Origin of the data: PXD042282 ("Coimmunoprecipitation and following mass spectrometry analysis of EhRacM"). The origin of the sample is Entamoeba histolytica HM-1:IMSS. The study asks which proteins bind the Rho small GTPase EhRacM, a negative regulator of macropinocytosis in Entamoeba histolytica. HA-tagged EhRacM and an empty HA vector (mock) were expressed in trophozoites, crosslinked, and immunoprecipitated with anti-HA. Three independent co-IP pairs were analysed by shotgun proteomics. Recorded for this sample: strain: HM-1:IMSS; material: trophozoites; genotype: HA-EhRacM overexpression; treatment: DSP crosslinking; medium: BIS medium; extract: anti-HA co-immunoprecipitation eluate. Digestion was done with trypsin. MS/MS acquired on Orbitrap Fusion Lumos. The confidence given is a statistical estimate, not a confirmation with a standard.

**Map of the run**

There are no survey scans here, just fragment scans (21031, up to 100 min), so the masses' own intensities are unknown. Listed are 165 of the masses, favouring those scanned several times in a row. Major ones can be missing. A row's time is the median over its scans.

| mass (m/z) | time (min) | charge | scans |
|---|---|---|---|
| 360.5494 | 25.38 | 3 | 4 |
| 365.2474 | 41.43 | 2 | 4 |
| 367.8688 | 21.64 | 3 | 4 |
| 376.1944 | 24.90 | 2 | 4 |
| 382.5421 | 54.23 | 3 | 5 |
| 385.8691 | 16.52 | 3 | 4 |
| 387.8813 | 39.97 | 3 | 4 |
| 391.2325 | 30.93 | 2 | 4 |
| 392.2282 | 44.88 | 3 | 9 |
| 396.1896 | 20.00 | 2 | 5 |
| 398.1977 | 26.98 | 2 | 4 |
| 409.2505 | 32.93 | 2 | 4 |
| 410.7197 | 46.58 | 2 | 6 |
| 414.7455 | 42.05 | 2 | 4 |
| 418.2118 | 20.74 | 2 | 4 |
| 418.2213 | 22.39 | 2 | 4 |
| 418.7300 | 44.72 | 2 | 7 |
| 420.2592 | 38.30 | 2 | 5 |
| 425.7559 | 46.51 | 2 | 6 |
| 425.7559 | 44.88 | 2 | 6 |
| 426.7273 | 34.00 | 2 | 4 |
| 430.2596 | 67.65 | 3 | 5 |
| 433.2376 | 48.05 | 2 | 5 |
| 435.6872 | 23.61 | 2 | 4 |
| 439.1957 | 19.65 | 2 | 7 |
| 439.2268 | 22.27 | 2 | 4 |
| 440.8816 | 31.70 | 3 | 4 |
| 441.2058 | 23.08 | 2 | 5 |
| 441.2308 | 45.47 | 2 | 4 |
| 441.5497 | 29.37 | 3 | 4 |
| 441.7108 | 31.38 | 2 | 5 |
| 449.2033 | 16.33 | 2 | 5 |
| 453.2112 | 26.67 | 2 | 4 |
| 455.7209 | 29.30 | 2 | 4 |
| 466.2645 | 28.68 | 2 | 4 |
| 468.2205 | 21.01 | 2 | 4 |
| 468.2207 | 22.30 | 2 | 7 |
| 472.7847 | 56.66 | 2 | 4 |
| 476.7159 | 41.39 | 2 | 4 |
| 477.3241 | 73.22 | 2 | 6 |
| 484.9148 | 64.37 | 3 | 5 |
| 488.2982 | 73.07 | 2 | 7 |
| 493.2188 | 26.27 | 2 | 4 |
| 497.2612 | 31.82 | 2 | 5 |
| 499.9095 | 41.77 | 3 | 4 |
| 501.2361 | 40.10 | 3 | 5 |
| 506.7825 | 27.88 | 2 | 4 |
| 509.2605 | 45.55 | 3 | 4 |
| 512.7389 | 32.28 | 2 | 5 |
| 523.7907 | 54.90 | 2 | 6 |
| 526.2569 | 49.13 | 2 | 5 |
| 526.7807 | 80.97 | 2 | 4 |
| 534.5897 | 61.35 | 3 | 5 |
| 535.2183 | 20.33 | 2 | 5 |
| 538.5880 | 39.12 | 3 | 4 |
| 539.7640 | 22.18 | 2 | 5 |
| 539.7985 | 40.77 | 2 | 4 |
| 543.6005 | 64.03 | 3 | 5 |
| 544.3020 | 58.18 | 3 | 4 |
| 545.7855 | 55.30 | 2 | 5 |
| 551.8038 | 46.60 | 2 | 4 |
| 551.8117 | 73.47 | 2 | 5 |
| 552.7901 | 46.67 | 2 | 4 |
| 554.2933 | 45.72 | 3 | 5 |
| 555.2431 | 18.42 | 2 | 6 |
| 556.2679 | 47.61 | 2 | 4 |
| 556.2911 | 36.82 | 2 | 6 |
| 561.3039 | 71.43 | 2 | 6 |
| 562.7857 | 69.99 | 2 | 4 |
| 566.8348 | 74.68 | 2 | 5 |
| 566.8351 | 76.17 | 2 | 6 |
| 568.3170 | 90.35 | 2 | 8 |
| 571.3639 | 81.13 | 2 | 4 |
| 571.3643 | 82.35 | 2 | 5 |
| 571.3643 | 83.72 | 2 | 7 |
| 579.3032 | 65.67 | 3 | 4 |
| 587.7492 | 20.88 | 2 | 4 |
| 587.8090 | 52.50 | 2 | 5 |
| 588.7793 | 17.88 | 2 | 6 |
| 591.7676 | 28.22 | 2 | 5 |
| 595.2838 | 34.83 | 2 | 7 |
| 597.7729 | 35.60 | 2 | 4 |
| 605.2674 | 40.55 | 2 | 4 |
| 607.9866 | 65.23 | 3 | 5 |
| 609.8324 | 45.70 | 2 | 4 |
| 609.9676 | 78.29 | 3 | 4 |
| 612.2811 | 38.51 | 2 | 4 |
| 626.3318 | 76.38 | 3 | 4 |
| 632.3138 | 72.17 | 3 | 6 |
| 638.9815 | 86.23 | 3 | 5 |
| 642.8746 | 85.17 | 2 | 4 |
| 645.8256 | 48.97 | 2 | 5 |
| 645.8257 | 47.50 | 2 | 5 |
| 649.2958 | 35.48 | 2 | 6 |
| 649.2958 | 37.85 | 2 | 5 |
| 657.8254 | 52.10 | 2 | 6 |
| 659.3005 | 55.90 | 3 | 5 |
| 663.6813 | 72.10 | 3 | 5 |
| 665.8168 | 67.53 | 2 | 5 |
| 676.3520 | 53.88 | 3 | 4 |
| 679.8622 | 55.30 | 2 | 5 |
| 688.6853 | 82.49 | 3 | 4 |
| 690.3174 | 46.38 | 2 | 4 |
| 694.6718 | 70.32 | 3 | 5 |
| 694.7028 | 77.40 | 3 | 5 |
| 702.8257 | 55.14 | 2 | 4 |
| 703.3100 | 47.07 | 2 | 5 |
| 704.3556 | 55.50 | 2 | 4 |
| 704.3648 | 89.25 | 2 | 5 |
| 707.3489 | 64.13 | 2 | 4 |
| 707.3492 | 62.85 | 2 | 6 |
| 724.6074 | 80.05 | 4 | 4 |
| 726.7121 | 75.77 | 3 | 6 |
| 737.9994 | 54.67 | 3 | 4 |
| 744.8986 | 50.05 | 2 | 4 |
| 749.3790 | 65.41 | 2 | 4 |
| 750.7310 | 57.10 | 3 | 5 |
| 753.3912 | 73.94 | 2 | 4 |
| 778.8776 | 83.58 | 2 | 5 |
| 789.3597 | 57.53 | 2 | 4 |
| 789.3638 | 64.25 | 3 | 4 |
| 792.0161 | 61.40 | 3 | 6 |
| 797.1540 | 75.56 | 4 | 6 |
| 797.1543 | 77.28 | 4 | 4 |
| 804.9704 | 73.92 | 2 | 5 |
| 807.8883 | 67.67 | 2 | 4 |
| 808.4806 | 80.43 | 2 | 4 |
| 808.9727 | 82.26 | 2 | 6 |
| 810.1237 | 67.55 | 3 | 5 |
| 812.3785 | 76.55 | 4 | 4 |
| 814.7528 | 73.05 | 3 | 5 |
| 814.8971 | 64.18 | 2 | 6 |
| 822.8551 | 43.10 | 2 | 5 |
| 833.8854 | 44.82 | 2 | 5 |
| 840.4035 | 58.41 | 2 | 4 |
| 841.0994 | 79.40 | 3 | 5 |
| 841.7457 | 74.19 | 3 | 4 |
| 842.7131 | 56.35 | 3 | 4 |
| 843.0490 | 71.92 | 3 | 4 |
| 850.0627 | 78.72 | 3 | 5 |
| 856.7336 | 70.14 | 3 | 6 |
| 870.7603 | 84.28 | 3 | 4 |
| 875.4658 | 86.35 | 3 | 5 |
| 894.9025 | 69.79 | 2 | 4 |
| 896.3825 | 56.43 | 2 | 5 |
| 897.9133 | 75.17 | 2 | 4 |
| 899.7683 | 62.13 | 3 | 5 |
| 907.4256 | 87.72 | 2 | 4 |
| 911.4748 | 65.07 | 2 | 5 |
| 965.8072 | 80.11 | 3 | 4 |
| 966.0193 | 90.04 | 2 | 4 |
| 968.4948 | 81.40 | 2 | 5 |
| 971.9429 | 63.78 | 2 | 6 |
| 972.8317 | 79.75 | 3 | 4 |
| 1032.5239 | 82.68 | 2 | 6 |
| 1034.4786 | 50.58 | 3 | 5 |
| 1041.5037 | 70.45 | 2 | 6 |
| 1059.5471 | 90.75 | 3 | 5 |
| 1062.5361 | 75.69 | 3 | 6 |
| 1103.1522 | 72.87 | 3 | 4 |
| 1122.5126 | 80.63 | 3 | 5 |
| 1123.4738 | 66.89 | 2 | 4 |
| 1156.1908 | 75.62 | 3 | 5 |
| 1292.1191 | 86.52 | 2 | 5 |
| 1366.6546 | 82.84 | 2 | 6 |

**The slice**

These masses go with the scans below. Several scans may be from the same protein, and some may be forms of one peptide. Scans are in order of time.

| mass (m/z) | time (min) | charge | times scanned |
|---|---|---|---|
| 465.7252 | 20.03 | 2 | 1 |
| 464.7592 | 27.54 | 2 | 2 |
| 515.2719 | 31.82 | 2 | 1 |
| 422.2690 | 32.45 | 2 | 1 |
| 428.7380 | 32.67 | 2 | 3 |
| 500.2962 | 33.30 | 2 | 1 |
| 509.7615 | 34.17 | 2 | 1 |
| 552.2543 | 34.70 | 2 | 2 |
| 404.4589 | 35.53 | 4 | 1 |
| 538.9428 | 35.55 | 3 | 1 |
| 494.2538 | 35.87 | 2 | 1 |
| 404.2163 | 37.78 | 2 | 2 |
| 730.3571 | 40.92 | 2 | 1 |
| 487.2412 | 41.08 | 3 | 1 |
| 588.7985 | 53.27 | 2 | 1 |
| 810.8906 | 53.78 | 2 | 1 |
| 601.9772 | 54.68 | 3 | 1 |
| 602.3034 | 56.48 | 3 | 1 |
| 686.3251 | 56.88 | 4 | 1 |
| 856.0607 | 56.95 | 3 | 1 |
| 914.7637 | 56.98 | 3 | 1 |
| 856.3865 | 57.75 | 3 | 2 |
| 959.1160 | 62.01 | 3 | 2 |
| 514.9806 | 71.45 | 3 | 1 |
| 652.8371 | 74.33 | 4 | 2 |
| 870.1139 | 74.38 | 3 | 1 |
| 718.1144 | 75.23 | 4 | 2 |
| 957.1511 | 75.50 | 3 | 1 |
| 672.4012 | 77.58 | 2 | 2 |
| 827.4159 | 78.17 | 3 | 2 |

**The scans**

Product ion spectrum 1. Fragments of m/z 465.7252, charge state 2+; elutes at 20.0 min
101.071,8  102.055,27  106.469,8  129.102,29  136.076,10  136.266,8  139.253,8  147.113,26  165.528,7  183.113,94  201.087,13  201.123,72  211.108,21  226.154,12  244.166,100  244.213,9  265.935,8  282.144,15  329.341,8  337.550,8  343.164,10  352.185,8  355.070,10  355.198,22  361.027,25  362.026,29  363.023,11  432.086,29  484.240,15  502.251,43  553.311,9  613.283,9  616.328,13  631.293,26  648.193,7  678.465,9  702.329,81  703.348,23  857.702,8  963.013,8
Peak labels: y1 147.113, y2 244.166, y4 502.251, y5 631.293, y6 702.329, y1-H2O 129.102, y2-H2O 226.154, y3-H2O 355.198, y4-H2O 484.240, y5-H2O 613.283, b2-H2O 211.108, b3-H2O 282.144, a1 102.055, a2 201.123, internal AE 201.087
Likeliest peptide: EVAEEEPK (0.99)
Protein: Filamin 2, putative (EHI_104630, C4LZ72)

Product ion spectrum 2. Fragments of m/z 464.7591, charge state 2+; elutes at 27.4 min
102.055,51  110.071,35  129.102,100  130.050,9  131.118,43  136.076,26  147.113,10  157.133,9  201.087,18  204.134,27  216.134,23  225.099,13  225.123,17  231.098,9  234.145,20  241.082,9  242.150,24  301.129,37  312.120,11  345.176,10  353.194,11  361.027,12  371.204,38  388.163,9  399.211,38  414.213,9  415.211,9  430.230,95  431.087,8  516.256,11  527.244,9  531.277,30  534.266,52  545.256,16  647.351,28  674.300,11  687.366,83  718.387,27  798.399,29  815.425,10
Peak labels: y1 147.113, y2 204.134, y4 430.230, y5 531.277, y7 687.366, y8 815.425, b2 242.150, y1-H2O 129.102, y8-NH3 798.399, y8-H2O 2+ 399.211, b2-NH3 225.123, imm E 102.055
Likeliest peptide: IQGVTPEGK (0.99)
Protein: Filamin 2, putative (EHI_104630, C4LZ72)

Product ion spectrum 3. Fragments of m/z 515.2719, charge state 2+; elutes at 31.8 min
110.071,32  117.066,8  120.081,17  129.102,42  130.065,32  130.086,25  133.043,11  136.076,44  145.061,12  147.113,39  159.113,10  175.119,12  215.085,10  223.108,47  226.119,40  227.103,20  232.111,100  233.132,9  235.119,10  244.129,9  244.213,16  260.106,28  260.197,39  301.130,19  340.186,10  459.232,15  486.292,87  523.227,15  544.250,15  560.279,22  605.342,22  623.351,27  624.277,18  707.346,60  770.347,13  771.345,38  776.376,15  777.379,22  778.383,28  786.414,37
Peak labels: y1 147.113, y2 260.197, y4 486.292, y5 623.351, y6 786.414, b2 145.061, b3 244.129, b5 544.250, b7 770.347, y1-H2O 129.102, y1-NH3 130.086, y5-H2O 605.342, b3-H2O 226.119, a2 117.066, internal PE 227.103, internal HP 235.119, internal YH 301.130, internal PEI 340.186, imm H 110.071, imm Y 136.076
Likeliest peptide: GSVYHPEIK (0.99)
Protein: Filamin 2, putative (EHI_104630, C4LZ72)

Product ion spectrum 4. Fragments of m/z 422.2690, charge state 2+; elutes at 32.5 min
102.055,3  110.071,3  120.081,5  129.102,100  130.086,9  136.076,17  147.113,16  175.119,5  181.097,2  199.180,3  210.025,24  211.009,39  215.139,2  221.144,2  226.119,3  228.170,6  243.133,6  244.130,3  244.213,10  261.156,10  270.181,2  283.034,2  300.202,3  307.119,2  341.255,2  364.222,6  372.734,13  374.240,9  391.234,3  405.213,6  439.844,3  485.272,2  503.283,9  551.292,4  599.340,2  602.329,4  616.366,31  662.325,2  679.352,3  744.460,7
Peak labels: y1 147.113, y2 261.156, y3 374.240, y4 503.283, y5 616.366, y6 744.460, y6 2+ 372.734, b2 228.170, b3 341.255, y1-H2O 129.102, y1-NH3 130.086, y2-NH3 244.130, y4-H2O 485.272, y5-NH3 599.340, y6-NH3 2+ 364.222, imm E 102.055
Likeliest peptide: VKIELNK (0.95)
Protein: Filamin 2, putative (EHI_104630, C4LZ72)

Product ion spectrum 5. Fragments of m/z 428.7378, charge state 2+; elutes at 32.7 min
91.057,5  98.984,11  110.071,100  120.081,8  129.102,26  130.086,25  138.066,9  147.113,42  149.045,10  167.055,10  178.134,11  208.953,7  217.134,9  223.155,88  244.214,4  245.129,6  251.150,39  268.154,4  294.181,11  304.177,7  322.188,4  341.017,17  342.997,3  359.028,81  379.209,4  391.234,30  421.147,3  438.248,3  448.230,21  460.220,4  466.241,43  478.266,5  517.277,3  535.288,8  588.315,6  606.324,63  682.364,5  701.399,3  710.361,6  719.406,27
Peak labels: y1 147.113, y2 294.181, y3 391.234, y4 478.266, y5 535.288, y6 606.324, y7 719.406, b2 251.150, b3 322.188, b4 379.209, b5 466.241, b7 710.361, y1-H2O 129.102, y1-NH3 130.086, y5-H2O 517.277, y6-H2O 588.315, y7-H2O 701.399, b3-H2O 304.177, b5-H2O 448.230, a2 223.155, a5 438.248, a7 682.364, internal PF-CO 217.134, internal PF 245.129, imm H 110.071, imm F 120.081
Likeliest peptide: HIAGSPFK (0.99)
Protein: Filamin 2, putative (EHI_104630, C4LZ72)

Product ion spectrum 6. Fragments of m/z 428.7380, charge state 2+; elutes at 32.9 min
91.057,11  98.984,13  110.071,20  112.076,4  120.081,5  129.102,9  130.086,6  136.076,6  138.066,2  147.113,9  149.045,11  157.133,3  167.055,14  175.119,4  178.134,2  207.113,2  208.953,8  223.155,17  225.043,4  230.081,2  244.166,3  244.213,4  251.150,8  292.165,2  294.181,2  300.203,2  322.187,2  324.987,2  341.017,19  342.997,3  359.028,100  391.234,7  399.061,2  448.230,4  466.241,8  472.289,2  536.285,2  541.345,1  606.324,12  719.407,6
The same precursor as scan 5 and at about the same time. Shared peaks include that scan's b2, b3, b5, y1, y2, y3, y6 and y7.
Peak labels: y1 147.113, y2 294.181, y3 391.234, y6 606.324, y7 719.407, b2 251.150, b3 322.187, b5 466.241, y1-H2O 129.102, y1-NH3 130.086, b5-H2O 448.230, a2 223.155, imm H 110.071, imm F 120.081
Likeliest peptide: HIAGSPFK (0.99)
Protein: Filamin 2, putative (EHI_104630, C4LZ72)

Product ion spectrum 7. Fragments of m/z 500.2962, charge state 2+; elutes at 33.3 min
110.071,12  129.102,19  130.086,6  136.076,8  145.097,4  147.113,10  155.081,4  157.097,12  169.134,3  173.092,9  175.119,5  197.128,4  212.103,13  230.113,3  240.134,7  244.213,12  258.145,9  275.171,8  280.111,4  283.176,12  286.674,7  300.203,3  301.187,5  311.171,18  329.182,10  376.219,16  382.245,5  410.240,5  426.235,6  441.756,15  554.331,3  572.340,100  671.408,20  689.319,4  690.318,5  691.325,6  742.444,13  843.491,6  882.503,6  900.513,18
Peak labels: y1 147.113, y3 275.171, y4 376.219, y6 572.340, y6 2+ 286.674, y7 671.408, y8 742.444, y9 843.491, y10 900.513, b2 157.097, b3 258.145, b4 329.182, y1-NH3 130.086, y6-H2O 554.331, y10-H2O 882.503, y10-H2O 2+ 441.756, b3-H2O 240.134, b4-H2O 311.171, b5-H2O 410.240, a2 129.102, a4 301.187, internal TA-CO 145.097, internal TA-H2O 155.081, internal VP-CO 169.134, internal TA 173.092, internal VP 197.128, internal GTA-H2O 212.103, internal GTA 230.113, internal PVTGA 426.235
Likeliest peptide: VGTAVPVTGAK (0.99)
Protein: Filamin 2, putative (EHI_104630, C4LZ72)

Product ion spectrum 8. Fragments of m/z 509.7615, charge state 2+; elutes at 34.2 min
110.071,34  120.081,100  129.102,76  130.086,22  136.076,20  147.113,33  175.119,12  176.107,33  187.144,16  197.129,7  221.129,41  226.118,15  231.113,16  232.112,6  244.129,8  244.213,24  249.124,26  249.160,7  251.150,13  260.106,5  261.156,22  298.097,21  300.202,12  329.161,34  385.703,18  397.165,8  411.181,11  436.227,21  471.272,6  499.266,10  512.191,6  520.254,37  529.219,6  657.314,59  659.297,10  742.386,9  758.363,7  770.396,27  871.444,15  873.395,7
Peak labels: y1 147.113, y2 261.156, y4 520.254, y5 657.314, y5 2+ 329.161, y6 770.396, y6 2+ 385.703, y7 871.444, y7 2+ 436.227, b2 249.124, b4 499.266, b5 659.297, b6 758.363, y1-H2O 129.102, y1-NH3 130.086, y2-NH3 244.129, b2-H2O 231.113, a2 221.129, a4 471.272, internal C[Carbamidomethyl]V-CO 232.112, internal IH 251.150, internal C[Carbamidomethyl]V 260.106, internal HC[Carbamidomethyl] 298.097, internal HC[Carbamidomethyl]V 397.165, internal IHC[Carbamidomethyl] 411.181, imm H 110.071, imm F 120.081
Likeliest peptide: FTIHC[Carbamidomethyl]VNK (0.99)
Protein: Filamin 2, putative (EHI_104630, C4LZ72)

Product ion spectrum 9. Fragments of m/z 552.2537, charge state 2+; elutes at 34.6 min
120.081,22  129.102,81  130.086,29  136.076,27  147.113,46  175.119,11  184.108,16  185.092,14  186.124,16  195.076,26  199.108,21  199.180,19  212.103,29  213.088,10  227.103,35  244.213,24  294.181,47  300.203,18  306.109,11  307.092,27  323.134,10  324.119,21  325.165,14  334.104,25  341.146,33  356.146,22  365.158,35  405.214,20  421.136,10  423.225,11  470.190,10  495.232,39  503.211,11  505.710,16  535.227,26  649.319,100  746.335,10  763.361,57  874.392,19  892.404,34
Peak labels: y1 147.113, y2 294.181, y3 423.225, y5 649.319, y5 2+ 325.165, y6 763.361, y7 892.404, y8 2+ 495.232, b2 212.103, b3 341.146, y1-H2O 129.102, y1-NH3 130.086, y3-H2O 405.214, y6-NH3 746.335, y7-H2O 874.392, b2-NH3 195.076, b3-H2O 323.134, b3-NH3 324.119, a2 184.108, internal PE-CO 199.108, internal PE 227.103, internal PEE 356.146, internal ENPE 470.190, internal PEEF 503.211, imm F 120.081
Likeliest peptide: NPENPEEFK (0.99)
Protein: Filamin 2, putative (EHI_104630, C4LZ72)

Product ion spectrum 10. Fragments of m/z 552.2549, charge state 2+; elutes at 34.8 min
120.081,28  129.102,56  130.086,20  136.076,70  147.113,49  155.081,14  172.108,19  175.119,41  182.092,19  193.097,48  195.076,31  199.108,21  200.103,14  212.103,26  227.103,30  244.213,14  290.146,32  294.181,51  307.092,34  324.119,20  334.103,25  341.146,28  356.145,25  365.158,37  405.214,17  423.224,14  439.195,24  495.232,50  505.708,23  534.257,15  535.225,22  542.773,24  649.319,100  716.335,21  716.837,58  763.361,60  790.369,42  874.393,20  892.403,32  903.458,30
Same precursor as scan 9 and at about the same time. Shared peaks include that scan's b3, y1, y2, y3, y5, y6, y7 and y8 2+.
Peak labels: y1 147.113, y2 294.181, y3 423.224, y5 649.319, y6 763.361, y7 892.403, y8 2+ 495.232, b2 212.103, b3 341.146, y1-H2O 129.102, y1-NH3 130.086, y3-H2O 405.214, y4-H2O 534.257, y7-H2O 874.393, b2-NH3 195.076, b3-NH3 324.119, internal PE-CO 199.108, internal PE 227.103, internal PEE 356.145, imm F 120.081
Likeliest peptide: NPENPEEFK (0.99)
Protein: Filamin 2, putative (EHI_104630, C4LZ72)

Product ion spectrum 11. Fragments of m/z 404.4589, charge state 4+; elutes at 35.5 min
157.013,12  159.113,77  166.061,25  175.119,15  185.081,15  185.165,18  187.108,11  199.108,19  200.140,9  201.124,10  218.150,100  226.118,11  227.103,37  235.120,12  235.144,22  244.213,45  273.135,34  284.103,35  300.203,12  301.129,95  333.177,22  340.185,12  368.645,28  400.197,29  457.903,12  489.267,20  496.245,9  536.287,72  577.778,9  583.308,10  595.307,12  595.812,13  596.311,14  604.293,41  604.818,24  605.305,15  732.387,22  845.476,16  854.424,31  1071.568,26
Against scan 3, this peptide measures about 585.28 Da heavier. Moved by the same mass: scan 3's y1 to 732.387 (y7 here), y2 to 845.476 (y8 here), y4 to 1071.568 (y10 here).
Peak labels: y2 218.150, y3 333.177, y5 489.267, y6 604.293, y7 732.387, y8 845.476, y10 1071.568, y10 2+ 536.287, y11 2+ 604.818, y12 3+ 457.903, y2-H2O 200.140, y2-NH3 201.124, y11-H2O 2+ 595.812, b3-H2O 226.118, prec-NH3 4+ 400.197, internal SV-CO 159.113, internal SV 187.108, internal PE-CO 199.108, internal PE 227.103, internal HP 235.120, internal YH-CO 273.135, internal YH 301.129, internal PEI 340.185, internal PEIKD 583.308, y11-H2O 2+ isotope 596.311
Likeliest peptide: GSVYHPEIKDGVDAK (0.99)
Protein: Filamin 2, putative (EHI_104630, C4LZ72)

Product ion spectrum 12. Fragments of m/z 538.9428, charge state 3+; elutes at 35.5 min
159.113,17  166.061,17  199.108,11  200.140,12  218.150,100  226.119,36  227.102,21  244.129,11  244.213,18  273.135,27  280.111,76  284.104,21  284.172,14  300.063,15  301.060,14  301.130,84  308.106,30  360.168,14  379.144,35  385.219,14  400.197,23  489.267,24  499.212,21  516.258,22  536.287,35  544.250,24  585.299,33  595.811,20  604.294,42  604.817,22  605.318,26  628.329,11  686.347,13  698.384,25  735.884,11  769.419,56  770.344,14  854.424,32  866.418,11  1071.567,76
The same neutral mass as scan 11, at another charge and at about the same time. Recurring here: that scan's y2, y5, y6, y10, y10 2+ and y11 2+.
Peak labels: y2 218.150, y5 489.267, y6 604.294, y10 1071.567, y10 2+ 536.287, y11 2+ 604.817, y12 2+ 686.347, y13 2+ 735.884, b3 244.129, b5 544.250, b7 770.344, y2-H2O 200.140, y11-H2O 2+ 595.811, b3-H2O 226.119, a5 516.258, internal VYH 400.197, y11 2+ isotope 605.318
Likeliest peptide: GSVYHPEIKDGVDAK (0.99)
Protein: Filamin 2, putative (EHI_104630, C4LZ72)
Apparently also in the isolation window: C[Carbamidomethyl]FAIAETHK/2 at m/z 538.76, with y2 284.172, b2 308.106, b3 379.144, y3 385.219, y5 585.299, y6 698.384, y7 769.419

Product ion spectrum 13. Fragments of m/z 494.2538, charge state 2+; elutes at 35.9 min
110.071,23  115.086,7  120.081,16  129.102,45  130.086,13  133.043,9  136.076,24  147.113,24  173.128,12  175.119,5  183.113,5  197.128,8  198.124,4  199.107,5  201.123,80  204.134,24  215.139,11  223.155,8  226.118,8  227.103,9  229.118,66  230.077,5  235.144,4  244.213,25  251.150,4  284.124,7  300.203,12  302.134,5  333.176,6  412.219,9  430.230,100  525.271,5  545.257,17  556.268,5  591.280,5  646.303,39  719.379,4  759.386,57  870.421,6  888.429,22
Peak labels: y1 147.113, y2 204.134, y3 333.176, y4 430.230, y5 545.257, y6 646.303, y7 759.386, y8 888.429, b2 229.118, y1-H2O 129.102, y1-NH3 130.086, y4-H2O 412.219, y8-H2O 870.421, a2 201.123, internal IT-H2O 197.128, internal PE-CO 199.107, internal IT 215.139, internal PE 227.103, internal PEG 284.124
Likeliest peptide: VEITDPEGK (0.99)
Protein: Filamin 2, putative (EHI_104630, C4LZ72)

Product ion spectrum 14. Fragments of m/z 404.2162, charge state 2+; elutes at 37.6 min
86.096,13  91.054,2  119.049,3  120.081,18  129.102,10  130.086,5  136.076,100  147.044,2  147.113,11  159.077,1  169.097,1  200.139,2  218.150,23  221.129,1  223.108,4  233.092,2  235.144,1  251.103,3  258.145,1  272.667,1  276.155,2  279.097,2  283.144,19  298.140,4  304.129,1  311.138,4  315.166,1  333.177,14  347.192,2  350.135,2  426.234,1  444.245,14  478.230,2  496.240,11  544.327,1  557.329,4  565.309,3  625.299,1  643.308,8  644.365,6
Peak labels: y1 147.113, y2 276.155, y3 347.192, y4 444.245, y5 557.329, y6 644.365, b2 251.103, y1-H2O 129.102, y1-NH3 130.086, y2-H2O 258.145, y4-H2O 426.234, b2-H2O 233.092, b6-H2O 643.308, a2 223.108, internal PA 169.097, internal PAE 298.140, imm L/I 86.096, imm Y 136.076
Likeliest peptide: YSLPAEK (0.99)
Protein: Filamin 2, putative (EHI_104630, C4LZ72)

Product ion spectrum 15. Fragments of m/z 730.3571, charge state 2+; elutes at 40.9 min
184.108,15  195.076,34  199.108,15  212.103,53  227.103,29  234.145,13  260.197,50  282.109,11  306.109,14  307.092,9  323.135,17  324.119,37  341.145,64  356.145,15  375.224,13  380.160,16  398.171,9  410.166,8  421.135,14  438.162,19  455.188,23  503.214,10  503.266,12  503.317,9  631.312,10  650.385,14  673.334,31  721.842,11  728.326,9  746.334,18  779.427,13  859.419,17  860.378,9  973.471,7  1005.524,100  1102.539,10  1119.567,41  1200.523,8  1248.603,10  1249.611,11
Relative to scan 10, this peptide measures about 356.20 Da heavier. Shared peaks include scan 10's b2 and b3. Shifted by that mass: that scan's y1 to 503.317 (y4 here), y2 to 650.385 (y5 here), y3 to 779.427 (y6 here), y5 to 1005.524 (y8 here), y6 to 1119.567 (y9 here).
Peak labels: y2 260.197, y3 375.224, y4 503.317, y5 650.385, y6 779.427, y8 1005.524, y8 2+ 503.266, y9 1119.567, y10 1248.603, y11 2+ 673.334, b2 212.103, b3 341.145, b4 455.188, b10 1200.523, y9-NH3 1102.539, b2-NH3 195.076, b3-H2O 323.135, b3-NH3 324.119, b4-NH3 438.162, a2 184.108, prec-NH3 2+ 721.842, internal PE-CO 199.108, internal PE 227.103, internal PEE 356.145, internal PEEF 503.214, internal PEEFK 631.312, internal PEEFKD 746.334, y10 isotope 1249.611
Likeliest peptide: NPENPEEFKDIK (0.99)
Protein: Filamin 2, putative (EHI_104630, C4LZ72)

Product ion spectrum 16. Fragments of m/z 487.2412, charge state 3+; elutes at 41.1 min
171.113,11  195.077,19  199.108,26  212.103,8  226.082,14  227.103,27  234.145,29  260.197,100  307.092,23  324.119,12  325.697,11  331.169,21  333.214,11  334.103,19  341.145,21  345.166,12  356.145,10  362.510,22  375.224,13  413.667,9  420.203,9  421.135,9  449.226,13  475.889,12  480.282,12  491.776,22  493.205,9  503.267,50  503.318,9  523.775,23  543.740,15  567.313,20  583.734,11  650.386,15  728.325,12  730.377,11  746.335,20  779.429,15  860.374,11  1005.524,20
The same neutral mass as scan 15, at another charge and at about the same time. Recurring here: scan 15's b3, y2, y3, y4, y5, y6, y8 and y8 2+.
Peak labels: y2 260.197, y3 375.224, y4 503.318, y5 650.386, y5 2+ 325.697, y6 779.429, y8 1005.524, y8 2+ 503.267, y11 3+ 449.226, b2 212.103, b3 341.145, b2-NH3 195.077, b3-NH3 324.119, internal PEE 356.145, internal PEEFKD 746.335
Likeliest peptide: NPENPEEFKDIK (0.99)
Protein: Filamin 2, putative (EHI_104630, C4LZ72)

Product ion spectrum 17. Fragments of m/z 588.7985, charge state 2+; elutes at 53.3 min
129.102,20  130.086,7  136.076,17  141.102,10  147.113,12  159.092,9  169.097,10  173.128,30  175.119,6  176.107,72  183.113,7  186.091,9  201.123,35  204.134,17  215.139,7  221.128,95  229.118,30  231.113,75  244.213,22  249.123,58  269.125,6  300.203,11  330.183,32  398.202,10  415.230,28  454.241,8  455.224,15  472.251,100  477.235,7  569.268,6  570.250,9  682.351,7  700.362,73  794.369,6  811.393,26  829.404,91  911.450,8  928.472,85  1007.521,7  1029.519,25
Peak labels: y1 147.113, y2 204.134, y4 415.230, y5 472.251, y7 700.362, y8 829.404, y9 928.472, y10 1029.519, b2 249.123, b4 477.235, y1-H2O 129.102, y1-NH3 130.086, y4-NH3 398.202, y5-NH3 455.224, y6-H2O 569.268, y6-NH3 570.250, y7-H2O 682.351, y8-H2O 811.393, y9-NH3 911.450, b2-H2O 231.113, b3-H2O 330.183, a2 221.128, internal TV-CO 173.128, internal TV-H2O 183.113, internal TV 201.123, internal VE 229.118, internal GPN 269.125
Likeliest peptide: FTVELDGPNGK (0.99)
Protein: Filamin 2, putative (EHI_104630, C4LZ72)

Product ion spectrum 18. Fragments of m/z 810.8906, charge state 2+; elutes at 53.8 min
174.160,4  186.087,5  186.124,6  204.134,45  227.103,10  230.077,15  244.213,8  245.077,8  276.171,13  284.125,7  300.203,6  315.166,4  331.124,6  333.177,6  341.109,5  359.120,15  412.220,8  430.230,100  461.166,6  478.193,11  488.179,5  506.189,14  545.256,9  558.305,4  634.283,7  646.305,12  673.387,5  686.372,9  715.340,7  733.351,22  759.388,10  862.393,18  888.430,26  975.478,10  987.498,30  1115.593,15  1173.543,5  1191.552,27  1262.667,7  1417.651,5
Compared with scan 13, this peptide measures about 633.27 Da heavier. Shared peaks include that scan's y2, y3, y4, y5, y6, y7 and y8. Moved by the same mass: that scan's b2 to 862.393 (b8 here).
Peak labels: y2 204.134, y3 333.177, y4 430.230, y5 545.256, y6 646.305, y7 759.388, y8 888.430, y9 987.498, y10 1115.593, y10 2+ 558.305, y11 1262.667, b3 230.077, b4 359.120, b5 506.189, b6 634.283, b7 733.351, b8 862.393, b9 975.478, b11 1191.552, b13 1417.651, y2-H2O 186.124, y3-H2O 315.166, y4-H2O 412.220, b4-H2O 341.109, b5-H2O 488.179, b7-H2O 715.340, b11-H2O 1173.543, a4 331.124, a5 478.193, internal PE 227.103, internal DE 245.077, internal FK 276.171, internal PEG 284.125
Likeliest peptide: GGDEFKVEITDPEGK (0.99)
Protein: Filamin 2, putative (EHI_104630, C4LZ72)

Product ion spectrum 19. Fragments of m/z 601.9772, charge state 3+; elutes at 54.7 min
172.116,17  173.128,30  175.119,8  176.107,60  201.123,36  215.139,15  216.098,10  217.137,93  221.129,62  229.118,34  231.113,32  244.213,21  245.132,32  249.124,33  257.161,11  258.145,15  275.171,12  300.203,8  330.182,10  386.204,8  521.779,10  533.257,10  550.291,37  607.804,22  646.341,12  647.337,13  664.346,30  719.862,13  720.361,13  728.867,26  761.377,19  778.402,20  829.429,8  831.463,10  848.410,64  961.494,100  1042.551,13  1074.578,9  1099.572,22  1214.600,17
Compared with scan 17, the neutral mass is about 627.33 Da heavier. Shared peaks include that scan's b2. Shifted by that mass: that scan's y2 to 831.463 (y7 here), y4 to 1042.551 (y9 here), y5 to 1099.572 (y10 here).
Peak labels: y2 275.171, y4 533.257, y5 646.341, y7 831.463, y9 1042.551, y9 2+ 521.779, y10 1099.572, y10 2+ 550.291, y11 1214.600, y11 2+ 607.804, y12 2+ 664.346, y13 2+ 728.867, y14 2+ 778.402, b2 249.124, y2-H2O 257.161, y2-NH3 258.145, y3-H2O 386.204, y13-H2O 2+ 719.862, y13-NH3 2+ 720.361, b2-H2O 231.113, b3-H2O 330.182, a2 221.129, internal TV-CO 173.128, internal TV 201.123, internal VE 229.118
Likeliest peptide: FTVELDGPNGKLEEQK (0.99)
Protein: Filamin 2, putative (EHI_104630, C4LZ72)

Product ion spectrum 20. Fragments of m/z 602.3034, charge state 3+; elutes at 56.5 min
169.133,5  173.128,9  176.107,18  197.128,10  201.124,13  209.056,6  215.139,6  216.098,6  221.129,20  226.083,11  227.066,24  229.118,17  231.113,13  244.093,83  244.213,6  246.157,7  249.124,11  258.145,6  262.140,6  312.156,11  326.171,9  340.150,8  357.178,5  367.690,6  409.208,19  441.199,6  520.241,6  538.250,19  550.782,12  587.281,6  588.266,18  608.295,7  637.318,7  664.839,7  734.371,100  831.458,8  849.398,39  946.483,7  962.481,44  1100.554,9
Relative to scan 19, this peptide measures about 0.98 Da heavier. Shared peaks include that scan's b2 and y7. Moved by the same mass, divided by the ion's charge: scan 19's y10 to 1100.554, y10 2+ to 550.782, y11 2+ to 608.295, y12 2+ to 664.839.
Peak labels: y7 831.458, y8 946.483, y10 1100.554, y10 2+ 550.782, y11 2+ 608.295, y12 2+ 664.839, b2 249.124, y2-NH3 258.145, b2-H2O 231.113, a2 221.129
Likeliest peptide: FTVELDGPN[Deamidated]GKLEEQK (0.90)
Protein: Filamin 2, putative (EHI_104630, C4LZ72)

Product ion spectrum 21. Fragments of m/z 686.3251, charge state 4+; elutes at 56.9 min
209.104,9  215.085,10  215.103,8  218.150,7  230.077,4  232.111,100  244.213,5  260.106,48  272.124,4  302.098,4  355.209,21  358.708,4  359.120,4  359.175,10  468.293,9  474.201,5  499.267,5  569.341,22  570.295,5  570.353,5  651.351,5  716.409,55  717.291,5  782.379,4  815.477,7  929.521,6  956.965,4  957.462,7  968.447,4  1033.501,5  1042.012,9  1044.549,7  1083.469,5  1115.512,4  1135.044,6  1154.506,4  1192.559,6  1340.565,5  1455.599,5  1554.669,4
Peak labels: y2 218.150, y3 355.209, y4 468.293, y5 569.341, y6 716.409, y6 2+ 358.708, y7 815.477, y8 929.521, y9 1044.549, y16 2+ 956.965, y18 2+ 1042.012, y20 2+ 1135.044, y21 2+ 1192.559, b2 260.106, b3 359.175, b4 474.201, b7 717.291, b10 1115.512, y18-NH3 2+ 1033.501, a2 232.111, internal HA 209.104, internal VD 215.103, internal ND 230.077, internal VDG 272.124, internal DGE 302.098, internal EDN 359.120, internal FTIH 499.267, y16 2+ isotope 957.462
Likeliest peptide: C[Carbamidomethyl]VVDGEGIERPNDQEDNVFTIHAK (0.99)
Protein: Filamin 2, putative (EHI_104630, C4LZ72)

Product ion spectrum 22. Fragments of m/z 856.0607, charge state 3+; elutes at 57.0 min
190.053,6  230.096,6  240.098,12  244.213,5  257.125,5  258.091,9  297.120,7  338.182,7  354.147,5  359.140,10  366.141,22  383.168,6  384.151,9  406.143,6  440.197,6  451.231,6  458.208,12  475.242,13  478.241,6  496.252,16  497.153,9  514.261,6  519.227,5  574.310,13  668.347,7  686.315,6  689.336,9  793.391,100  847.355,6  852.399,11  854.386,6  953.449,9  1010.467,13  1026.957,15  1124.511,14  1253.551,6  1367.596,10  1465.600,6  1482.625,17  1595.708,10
Peak labels: y2 338.182, y3 475.242, y4 574.310, y5 689.336, y6 852.399, y7 953.449, y8 1010.467, y9 1124.511, y10 1253.551, y11 1367.596, y12 1482.625, y13 1595.708, y17 2+ 1026.957, b2 257.125, b5 514.261, y12-NH3 1465.600, b2-NH3 240.098, b3-NH3 297.120, b4-H2O 383.168, b4-NH3 384.151, b5-H2O 496.252, b8-H2O 854.386, internal PC[Carbamidomethyl]-CO 230.096, internal PC[Carbamidomethyl] 258.091, internal PC[Carbamidomethyl]T 359.140, internal SIPC[Carbamidomethyl] 458.208, internal PC[Carbamidomethyl]TVID 686.315
Likeliest peptide: QQGSIPC[Carbamidomethyl]TVIDNENGTYDVHYR (0.99)
Protein: Filamin 2, putative (EHI_104630, C4LZ72)

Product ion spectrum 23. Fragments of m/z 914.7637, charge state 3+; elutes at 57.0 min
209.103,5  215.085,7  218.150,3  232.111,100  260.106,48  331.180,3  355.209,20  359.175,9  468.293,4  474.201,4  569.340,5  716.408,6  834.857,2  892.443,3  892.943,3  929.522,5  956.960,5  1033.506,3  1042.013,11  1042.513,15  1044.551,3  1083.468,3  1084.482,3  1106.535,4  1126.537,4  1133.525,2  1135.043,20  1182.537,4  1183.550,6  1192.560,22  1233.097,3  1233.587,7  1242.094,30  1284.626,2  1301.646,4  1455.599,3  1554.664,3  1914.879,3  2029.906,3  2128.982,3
The same neutral mass as scan 21, at another charge and at about the same time. The peaks in common include that scan's y5, y6, y8, y9, y16 2+, y18 2+, y20 2+ and y21 2+.
Peak labels: y2 218.150, y3 355.209, y4 468.293, y5 569.340, y6 716.408, y8 929.522, y9 1044.551, y11 1301.646, y15 2+ 892.443, y16 2+ 956.960, y18 2+ 1042.013, y19 2+ 1106.535, y20 2+ 1135.043, y21 2+ 1192.560, y22 2+ 1242.094, b2 260.106, b3 359.175, b4 474.201, y11-NH3 1284.626, y18-NH3 2+ 1033.506, y20-NH3 2+ 1126.537, y21-H2O 2+ 1183.550, y22-H2O 2+ 1233.097, y22-NH3 2+ 1233.587, a2 232.111, a3 331.180, internal HA 209.103, y15 2+ isotope 892.943, y18 2+ isotope 1042.513
Likeliest peptide: C[Carbamidomethyl]VVDGEGIERPNDQEDNVFTIHAK (0.99)
Protein: Filamin 2, putative (EHI_104630, C4LZ72)

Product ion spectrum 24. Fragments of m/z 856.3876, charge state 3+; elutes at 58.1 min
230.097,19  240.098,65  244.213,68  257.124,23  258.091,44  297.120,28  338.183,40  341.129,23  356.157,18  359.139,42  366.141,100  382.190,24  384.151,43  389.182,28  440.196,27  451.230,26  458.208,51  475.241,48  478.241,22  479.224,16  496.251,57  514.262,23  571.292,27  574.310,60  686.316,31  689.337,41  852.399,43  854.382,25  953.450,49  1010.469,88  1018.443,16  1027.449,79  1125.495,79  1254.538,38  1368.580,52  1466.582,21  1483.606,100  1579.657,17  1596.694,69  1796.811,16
Against scan 22, the neutral mass is about 0.98 Da heavier. Shared peaks include scan 22's b5, y2, y3, y4, y5, y6, y7 and y8. Shifted by that mass: that scan's y9 to 1125.495, y10 to 1254.538, y11 to 1368.580, y12 to 1483.606, y13 to 1596.694.
Peak labels: y2 338.183, y3 475.241, y4 574.310, y5 689.337, y6 852.399, y7 953.450, y8 1010.469, y9 1125.495, y10 1254.538, y11 1368.580, y12 1483.606, y13 1596.694, y15 1796.811, y17 2+ 1027.449, b2 257.124, b5 514.262, y12-NH3 1466.582, y13-NH3 1579.657, y17-H2O 2+ 1018.443, b2-NH3 240.098, b3-NH3 297.120, b4-NH3 384.151, b5-H2O 496.251, b8-H2O 854.382, internal PC[Carbamidomethyl]-CO 230.097, internal PC[Carbamidomethyl] 258.091, internal PC[Carbamidomethyl]T-H2O 341.129, internal PC[Carbamidomethyl]T 359.139, internal SIPC[Carbamidomethyl] 458.208, internal PC[Carbamidomethyl]TVI 571.292, internal PC[Carbamidomethyl]TVID 686.316
Likeliest peptide: QQGSIPC[Carbamidomethyl]TVIDNEN[Deamidated]GTYDVHYR (0.98)
Protein: Filamin 2, putative (EHI_104630, C4LZ72)

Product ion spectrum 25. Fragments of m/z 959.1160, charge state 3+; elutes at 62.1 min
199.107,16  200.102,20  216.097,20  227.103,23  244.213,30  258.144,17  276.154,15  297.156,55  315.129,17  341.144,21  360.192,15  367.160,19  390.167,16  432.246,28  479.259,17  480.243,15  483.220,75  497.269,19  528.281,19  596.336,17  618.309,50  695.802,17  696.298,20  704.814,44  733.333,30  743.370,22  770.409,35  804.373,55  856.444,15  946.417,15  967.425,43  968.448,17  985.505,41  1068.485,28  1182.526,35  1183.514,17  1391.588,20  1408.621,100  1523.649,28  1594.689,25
Peak labels: y2 276.154, y4 432.246, y6 618.309, y7 733.333, y8 804.373, y9 967.425, y10 1068.485, y11 1182.526, y13 1408.621, y13 2+ 704.814, y14 1523.649, y15 1594.689, b2 216.097, b5 497.269, b6 596.336, b7 743.370, b8 856.444, b9 985.505, y2-H2O 258.144, y13-NH3 1391.588, y13-H2O 2+ 695.802, y13-NH3 2+ 696.298, b4-NH3 367.160, b5-H2O 479.259, b5-NH3 480.243, internal EP-CO 199.107, internal AQ 200.102, internal EP 227.103, internal PAQ 297.156, internal QAD 315.129, internal PEN 341.144, internal IVM[Oxidation] 360.192, internal M[Oxidation]IE 390.167, internal PAQAD 483.220, internal PAIVM[Oxidation] 528.281
Likeliest peptide: QSPAIVM[Oxidation]IEPAQADPENTYADGEGVEK (0.99)
Protein: Filamin 2, putative (EHI_104630, C4LZ72)

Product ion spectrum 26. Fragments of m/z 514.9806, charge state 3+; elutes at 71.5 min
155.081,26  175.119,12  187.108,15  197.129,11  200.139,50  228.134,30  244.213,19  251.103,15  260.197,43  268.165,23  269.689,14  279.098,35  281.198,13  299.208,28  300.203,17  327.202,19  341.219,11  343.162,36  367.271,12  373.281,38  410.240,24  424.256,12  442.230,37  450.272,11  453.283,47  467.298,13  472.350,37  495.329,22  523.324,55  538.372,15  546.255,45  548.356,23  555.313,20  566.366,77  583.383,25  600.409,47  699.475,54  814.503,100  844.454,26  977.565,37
Peak labels: y2 260.197, y3 373.281, y4 472.350, y5 600.409, y6 699.475, y7 814.503, y8 977.565, b2 200.139, b3 299.208, b5 453.283, b6 566.366, b8 844.454, y5-NH3 583.383, b3-H2O 281.198, b6-H2O 548.356, a6 538.372, internal PG 155.081, internal VP 197.129, internal VQ 228.134, internal YD-CO 251.103, internal PGI 268.165, internal YD 279.098, internal VQV 327.202, internal QVL 341.219, internal DVQ 343.162, internal DVQV 442.230, internal PGIYD 546.255
Likeliest peptide: AKVPGIYDVQVLLK (0.99)
Protein: Filamin 2, putative (EHI_104630, C4LZ72)

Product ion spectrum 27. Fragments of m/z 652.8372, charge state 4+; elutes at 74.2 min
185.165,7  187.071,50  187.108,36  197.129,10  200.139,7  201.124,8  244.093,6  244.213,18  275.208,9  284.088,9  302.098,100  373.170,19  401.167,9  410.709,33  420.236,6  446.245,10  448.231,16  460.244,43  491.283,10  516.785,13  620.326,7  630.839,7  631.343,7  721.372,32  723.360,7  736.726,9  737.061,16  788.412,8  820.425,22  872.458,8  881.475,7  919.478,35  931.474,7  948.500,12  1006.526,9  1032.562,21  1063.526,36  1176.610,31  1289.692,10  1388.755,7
Peak labels: y2 275.208, y4 491.283, y5 620.326, y6 721.372, y8 948.500, y9 1063.526, y10 1176.610, y11 1289.692, y12 1388.755, y18 2+ 1006.526, y20 3+ 736.726, b2 187.071, b3 302.098, b4 401.167, y8-NH3 931.474, y15-NH3 2+ 872.458, b3-H2O 284.088, a4 373.170, internal VP 197.129, internal VT 201.124, internal DQ 244.093, internal PVGGH 448.231, y20 3+ isotope 737.061
Likeliest peptide: GEDVPVGGHPFQVIIDQVTESEKK (0.99)
Protein: Filamin 2, putative (EHI_104630, C4LZ72)

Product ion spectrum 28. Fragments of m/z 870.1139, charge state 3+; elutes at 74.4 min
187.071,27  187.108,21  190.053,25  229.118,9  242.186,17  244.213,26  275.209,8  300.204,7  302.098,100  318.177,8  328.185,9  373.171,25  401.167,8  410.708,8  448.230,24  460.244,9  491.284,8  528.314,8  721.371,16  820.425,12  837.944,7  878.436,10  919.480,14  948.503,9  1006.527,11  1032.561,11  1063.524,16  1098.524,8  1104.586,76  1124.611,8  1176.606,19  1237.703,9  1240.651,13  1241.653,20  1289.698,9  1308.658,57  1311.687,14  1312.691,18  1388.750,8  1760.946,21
Same neutral mass as scan 27, in a different charge state and at about the same time. Shared peaks include that scan's y4, y6, y8, y9, y10, y11, y12 and y18 2+.
Peak labels: y2 275.209, y4 491.284, y6 721.371, y8 948.503, y9 1063.524, y10 1176.606, y11 1289.698, y12 1388.750, y15 1760.946, y18 2+ 1006.527, y20 2+ 1104.586, b2 187.071, b3 302.098, b4 401.167, a4 373.171, internal ID 229.118, internal PVGGH 448.230
Likeliest peptide: GEDVPVGGHPFQVIIDQVTESEKK (0.99)
Protein: Filamin 2, putative (EHI_104630, C4LZ72)

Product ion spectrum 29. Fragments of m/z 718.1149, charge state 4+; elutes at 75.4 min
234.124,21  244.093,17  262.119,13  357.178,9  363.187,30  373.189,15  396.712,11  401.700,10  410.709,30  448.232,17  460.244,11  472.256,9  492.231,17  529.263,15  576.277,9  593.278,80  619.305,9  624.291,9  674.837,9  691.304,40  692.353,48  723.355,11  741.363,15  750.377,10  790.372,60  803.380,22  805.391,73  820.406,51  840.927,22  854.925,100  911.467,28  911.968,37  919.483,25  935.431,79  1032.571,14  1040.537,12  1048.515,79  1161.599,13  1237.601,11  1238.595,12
Peak labels: y3 363.187, y4 492.231, y5 593.278, y7 820.406, y7 2+ 410.709, y8 935.431, y9 1048.515, y10 1161.599, y19 2+ 1040.537, b2 262.119, b5 576.277, b6 691.304, b7 790.372, b12 1237.601, b12 2+ 619.305, b14 2+ 741.363, b15 2+ 805.391, b16 2+ 854.925, b17 2+ 911.467, y7-NH3 803.380, y7-H2O 2+ 401.700, b3-NH3 373.189, a2 234.124, internal DQ 244.093, internal IDQ 357.178, internal PVGGH 448.232, internal PFQV 472.256, b17 2+ isotope 911.968, b12 isotope 1238.595
Likeliest peptide: NFKGEDVPVGGHPFQVIIDQVTESEK (0.99)
Protein: Filamin 2, putative (EHI_104630, C4LZ72)

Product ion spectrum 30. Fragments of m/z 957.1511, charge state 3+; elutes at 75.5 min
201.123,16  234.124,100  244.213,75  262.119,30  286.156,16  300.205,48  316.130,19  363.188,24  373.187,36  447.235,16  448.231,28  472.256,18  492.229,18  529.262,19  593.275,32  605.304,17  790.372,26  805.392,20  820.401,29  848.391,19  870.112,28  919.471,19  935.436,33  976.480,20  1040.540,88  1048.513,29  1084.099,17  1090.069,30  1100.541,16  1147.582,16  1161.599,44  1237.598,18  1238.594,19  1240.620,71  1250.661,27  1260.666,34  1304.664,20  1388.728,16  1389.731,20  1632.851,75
The same neutral mass as scan 29, in a different charge state and at about the same time. The peaks in common include that scan's y3, y4, y5, y7, y8, y9, y10 and y19 2+.
Peak labels: y3 363.188, y4 492.229, y5 593.275, y7 820.401, y8 935.436, y9 1048.513, y10 1161.599, y11 1260.666, y12 1388.728, y14 1632.851, y19 2+ 1040.540, y20 2+ 1090.069, y21 2+ 1147.582, y23 2+ 1240.620, y24 2+ 1304.664, y24 3+ 870.112, b2 262.119, b4 447.235, b7 790.372, b11 1100.541, b12 1237.598, b15 2+ 805.392, b3-NH3 373.187, a2 234.124, internal VT 201.123, internal PVGGH 448.231, internal PFQV 472.256, b12 isotope 1238.594, y12 isotope 1389.731
Likeliest peptide: NFKGEDVPVGGHPFQVIIDQVTESEK (0.99)
Protein: Filamin 2, putative (EHI_104630, C4LZ72)

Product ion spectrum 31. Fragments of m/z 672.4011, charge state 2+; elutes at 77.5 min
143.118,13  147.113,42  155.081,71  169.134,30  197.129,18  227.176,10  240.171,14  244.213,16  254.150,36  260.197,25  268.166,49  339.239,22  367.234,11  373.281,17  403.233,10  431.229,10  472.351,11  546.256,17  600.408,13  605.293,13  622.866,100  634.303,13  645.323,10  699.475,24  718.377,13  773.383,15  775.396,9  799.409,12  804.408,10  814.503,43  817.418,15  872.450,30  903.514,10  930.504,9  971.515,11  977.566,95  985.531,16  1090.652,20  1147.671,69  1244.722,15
Compared with scan 26, this peptide measures about 199.13 Da lighter. Shared peaks include that scan's y2, y3, y4, y5, y6, y7 and y8. Shifted by that mass: scan 26's b5 to 254.150 (b3 here), b6 to 367.234 (b4 here), b8 to 645.323 (b6 here).
Peak labels: y1 147.113, y2 260.197, y3 373.281, y4 472.351, y5 600.408, y6 699.475, y7 814.503, y8 977.566, y9 1090.652, y10 1147.671, y11 1244.722, y11 2+ 622.866, b2 197.129, b3 254.150, b4 367.234, b6 645.323, b8 872.450, b9 971.515, a2 169.134, a4 339.239, internal PG 155.081, internal LL 227.176, internal PGI 268.166, internal PGIY 431.229, internal PGIYD 546.256
Likeliest peptide: VPGIYDVQVLLK (0.99)
Protein: Filamin 2, putative (EHI_104630, C4LZ72)

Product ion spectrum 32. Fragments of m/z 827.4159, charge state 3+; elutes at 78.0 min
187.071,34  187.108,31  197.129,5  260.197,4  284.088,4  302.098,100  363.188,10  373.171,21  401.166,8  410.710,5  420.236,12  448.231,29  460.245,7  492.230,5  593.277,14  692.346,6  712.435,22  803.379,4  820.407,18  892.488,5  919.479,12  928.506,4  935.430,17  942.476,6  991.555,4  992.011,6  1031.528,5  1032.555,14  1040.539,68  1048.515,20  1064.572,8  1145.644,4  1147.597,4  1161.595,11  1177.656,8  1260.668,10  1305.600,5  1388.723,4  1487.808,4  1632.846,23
Compared with scan 27, the neutral mass is about 128.09 Da lighter. Shared peaks include scan 27's b2, b3 and b4. Moved by the same mass: scan 27's y4 to 363.188 (y3 here), y5 to 492.230 (y4 here), y6 to 593.277 (y5 here), y8 to 820.407 (y7 here), y9 to 935.430 (y8 here).
Peak labels: y3 363.188, y4 492.230, y5 593.277, y6 692.346, y7 820.407, y7 2+ 410.710, y8 935.430, y9 1048.515, y10 1161.595, y11 1260.668, y12 1388.723, y14 1632.846, y17 2+ 942.476, y18 2+ 992.011, y19 2+ 1040.539, y21 2+ 1147.597, b2 187.071, b3 302.098, b4 401.166, y7-NH3 803.379, y19-H2O 2+ 1031.528, b3-H2O 284.088, a4 373.171, internal VP 197.129, internal PVGGH 448.231
Likeliest peptide: GEDVPVGGHPFQVIIDQVTESEK (0.99)
Protein: Filamin 2, putative (EHI_104630, C4LZ72)

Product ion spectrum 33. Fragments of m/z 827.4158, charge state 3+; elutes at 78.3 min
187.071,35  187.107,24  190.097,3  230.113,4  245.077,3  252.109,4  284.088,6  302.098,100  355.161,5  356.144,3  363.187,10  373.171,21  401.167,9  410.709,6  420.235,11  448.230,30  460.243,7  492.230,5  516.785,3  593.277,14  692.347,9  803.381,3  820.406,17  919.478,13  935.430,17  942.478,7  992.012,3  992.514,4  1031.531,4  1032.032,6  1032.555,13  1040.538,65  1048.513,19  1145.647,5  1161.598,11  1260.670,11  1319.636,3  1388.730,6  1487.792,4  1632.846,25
The same precursor as scan 32 and at about the same time. Shared peaks include scan 32's y9, y10, y11, y12, y14, y17 2+, y18 2+ and y19 2+.
Peak labels: y3 363.187, y4 492.230, y5 593.277, y6 692.347, y7 820.406, y7 2+ 410.709, y8 935.430, y9 1048.513, y10 1161.598, y11 1260.670, y12 1388.730, y14 1632.846, y17 2+ 942.478, y18 2+ 992.012, y19 2+ 1040.538, b2 187.071, b3 302.098, b4 401.167, b13 1319.636, y7-NH3 803.381, y19-H2O 2+ 1031.531, y19-NH3 2+ 1032.032, b3-H2O 284.088, a4 373.171, internal ED 245.077, internal GGH 252.109, internal PVGGH 448.230, y18 2+ isotope 992.514
Likeliest peptide: GEDVPVGGHPFQVIIDQVTESEK (0.99)
Protein: Filamin 2, putative (EHI_104630, C4LZ72)

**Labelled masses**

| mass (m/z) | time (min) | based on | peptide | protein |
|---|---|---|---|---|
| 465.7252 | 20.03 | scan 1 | EVAEEEPK | Filamin 2, putative (C4LZ72) |
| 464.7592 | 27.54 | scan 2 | IQGVTPEGK | Filamin 2, putative (C4LZ72) |
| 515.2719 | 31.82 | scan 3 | GSVYHPEIK | Filamin 2, putative (C4LZ72) |
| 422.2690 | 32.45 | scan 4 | VKIELNK | Filamin 2, putative (C4LZ72) |
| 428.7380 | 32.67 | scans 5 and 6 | HIAGSPFK | Filamin 2, putative (C4LZ72) |
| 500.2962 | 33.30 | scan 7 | VGTAVPVTGAK | Filamin 2, putative (C4LZ72) |
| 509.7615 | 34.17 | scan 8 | FTIHC[Carbamidomethyl]VNK | Filamin 2, putative (C4LZ72) |
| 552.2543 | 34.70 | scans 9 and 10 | NPENPEEFK | Filamin 2, putative (C4LZ72) |
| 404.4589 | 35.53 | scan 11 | GSVYHPEIKDGVDAK | Filamin 2, putative (C4LZ72) |
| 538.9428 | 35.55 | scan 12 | GSVYHPEIKDGVDAK | Filamin 2, putative (C4LZ72) |
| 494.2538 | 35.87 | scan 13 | VEITDPEGK | Filamin 2, putative (C4LZ72) |
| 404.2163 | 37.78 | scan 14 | YSLPAEK | Filamin 2, putative (C4LZ72) |
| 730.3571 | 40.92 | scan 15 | NPENPEEFKDIK | Filamin 2, putative (C4LZ72) |
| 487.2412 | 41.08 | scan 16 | NPENPEEFKDIK | Filamin 2, putative (C4LZ72) |
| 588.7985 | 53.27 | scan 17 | FTVELDGPNGK | Filamin 2, putative (C4LZ72) |
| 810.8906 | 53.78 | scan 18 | GGDEFKVEITDPEGK | Filamin 2, putative (C4LZ72) |
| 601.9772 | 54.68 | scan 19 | FTVELDGPNGKLEEQK | Filamin 2, putative (C4LZ72) |
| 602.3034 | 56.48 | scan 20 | FTVELDGPN[Deamidated]GKLEEQK | Filamin 2, putative (C4LZ72) |
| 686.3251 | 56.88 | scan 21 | C[Carbamidomethyl]VVDGEGIERPNDQEDNVFTIHAK | Filamin 2, putative (C4LZ72) |
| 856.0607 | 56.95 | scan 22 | QQGSIPC[Carbamidomethyl]TVIDNENGTYDVHYR | Filamin 2, putative (C4LZ72) |
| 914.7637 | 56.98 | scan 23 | C[Carbamidomethyl]VVDGEGIERPNDQEDNVFTIHAK | Filamin 2, putative (C4LZ72) |
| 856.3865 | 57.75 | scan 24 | QQGSIPC[Carbamidomethyl]TVIDNEN[Deamidated]GTYDVHYR | Filamin 2, putative (C4LZ72) |
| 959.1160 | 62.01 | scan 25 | QSPAIVM[Oxidation]IEPAQADPENTYADGEGVEK | Filamin 2, putative (C4LZ72) |
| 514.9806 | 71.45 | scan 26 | AKVPGIYDVQVLLK | Filamin 2, putative (C4LZ72) |
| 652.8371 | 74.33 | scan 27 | GEDVPVGGHPFQVIIDQVTESEKK | Filamin 2, putative (C4LZ72) |
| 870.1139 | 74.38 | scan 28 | GEDVPVGGHPFQVIIDQVTESEKK | Filamin 2, putative (C4LZ72) |
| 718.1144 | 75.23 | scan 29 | NFKGEDVPVGGHPFQVIIDQVTESEK | Filamin 2, putative (C4LZ72) |
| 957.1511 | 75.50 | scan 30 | NFKGEDVPVGGHPFQVIIDQVTESEK | Filamin 2, putative (C4LZ72) |
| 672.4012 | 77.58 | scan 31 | VPGIYDVQVLLK | Filamin 2, putative (C4LZ72) |
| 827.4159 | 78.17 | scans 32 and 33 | GEDVPVGGHPFQVIIDQVTESEK | Filamin 2, putative (C4LZ72) |

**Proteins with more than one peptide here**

- Scans 1, 2, 3, 4, 5, 6, 7, 8, 9, 10, 11, 12, 13, 14, 15, 16, 17, 18, 19, 20, 21, 22, 23, 24, 25, 26, 27, 28, 29, 30, 31, 32 and 33: 23 peptides of Filamin 2, putative (EHI_104630, C4LZ72). These scans cover residues 336-362, 372-390, 479-487, 492-506, 526-566, 568-618, 677-684, 715-736, 744-750, 797-812, 827-833 and 846-853 of its 857 residues.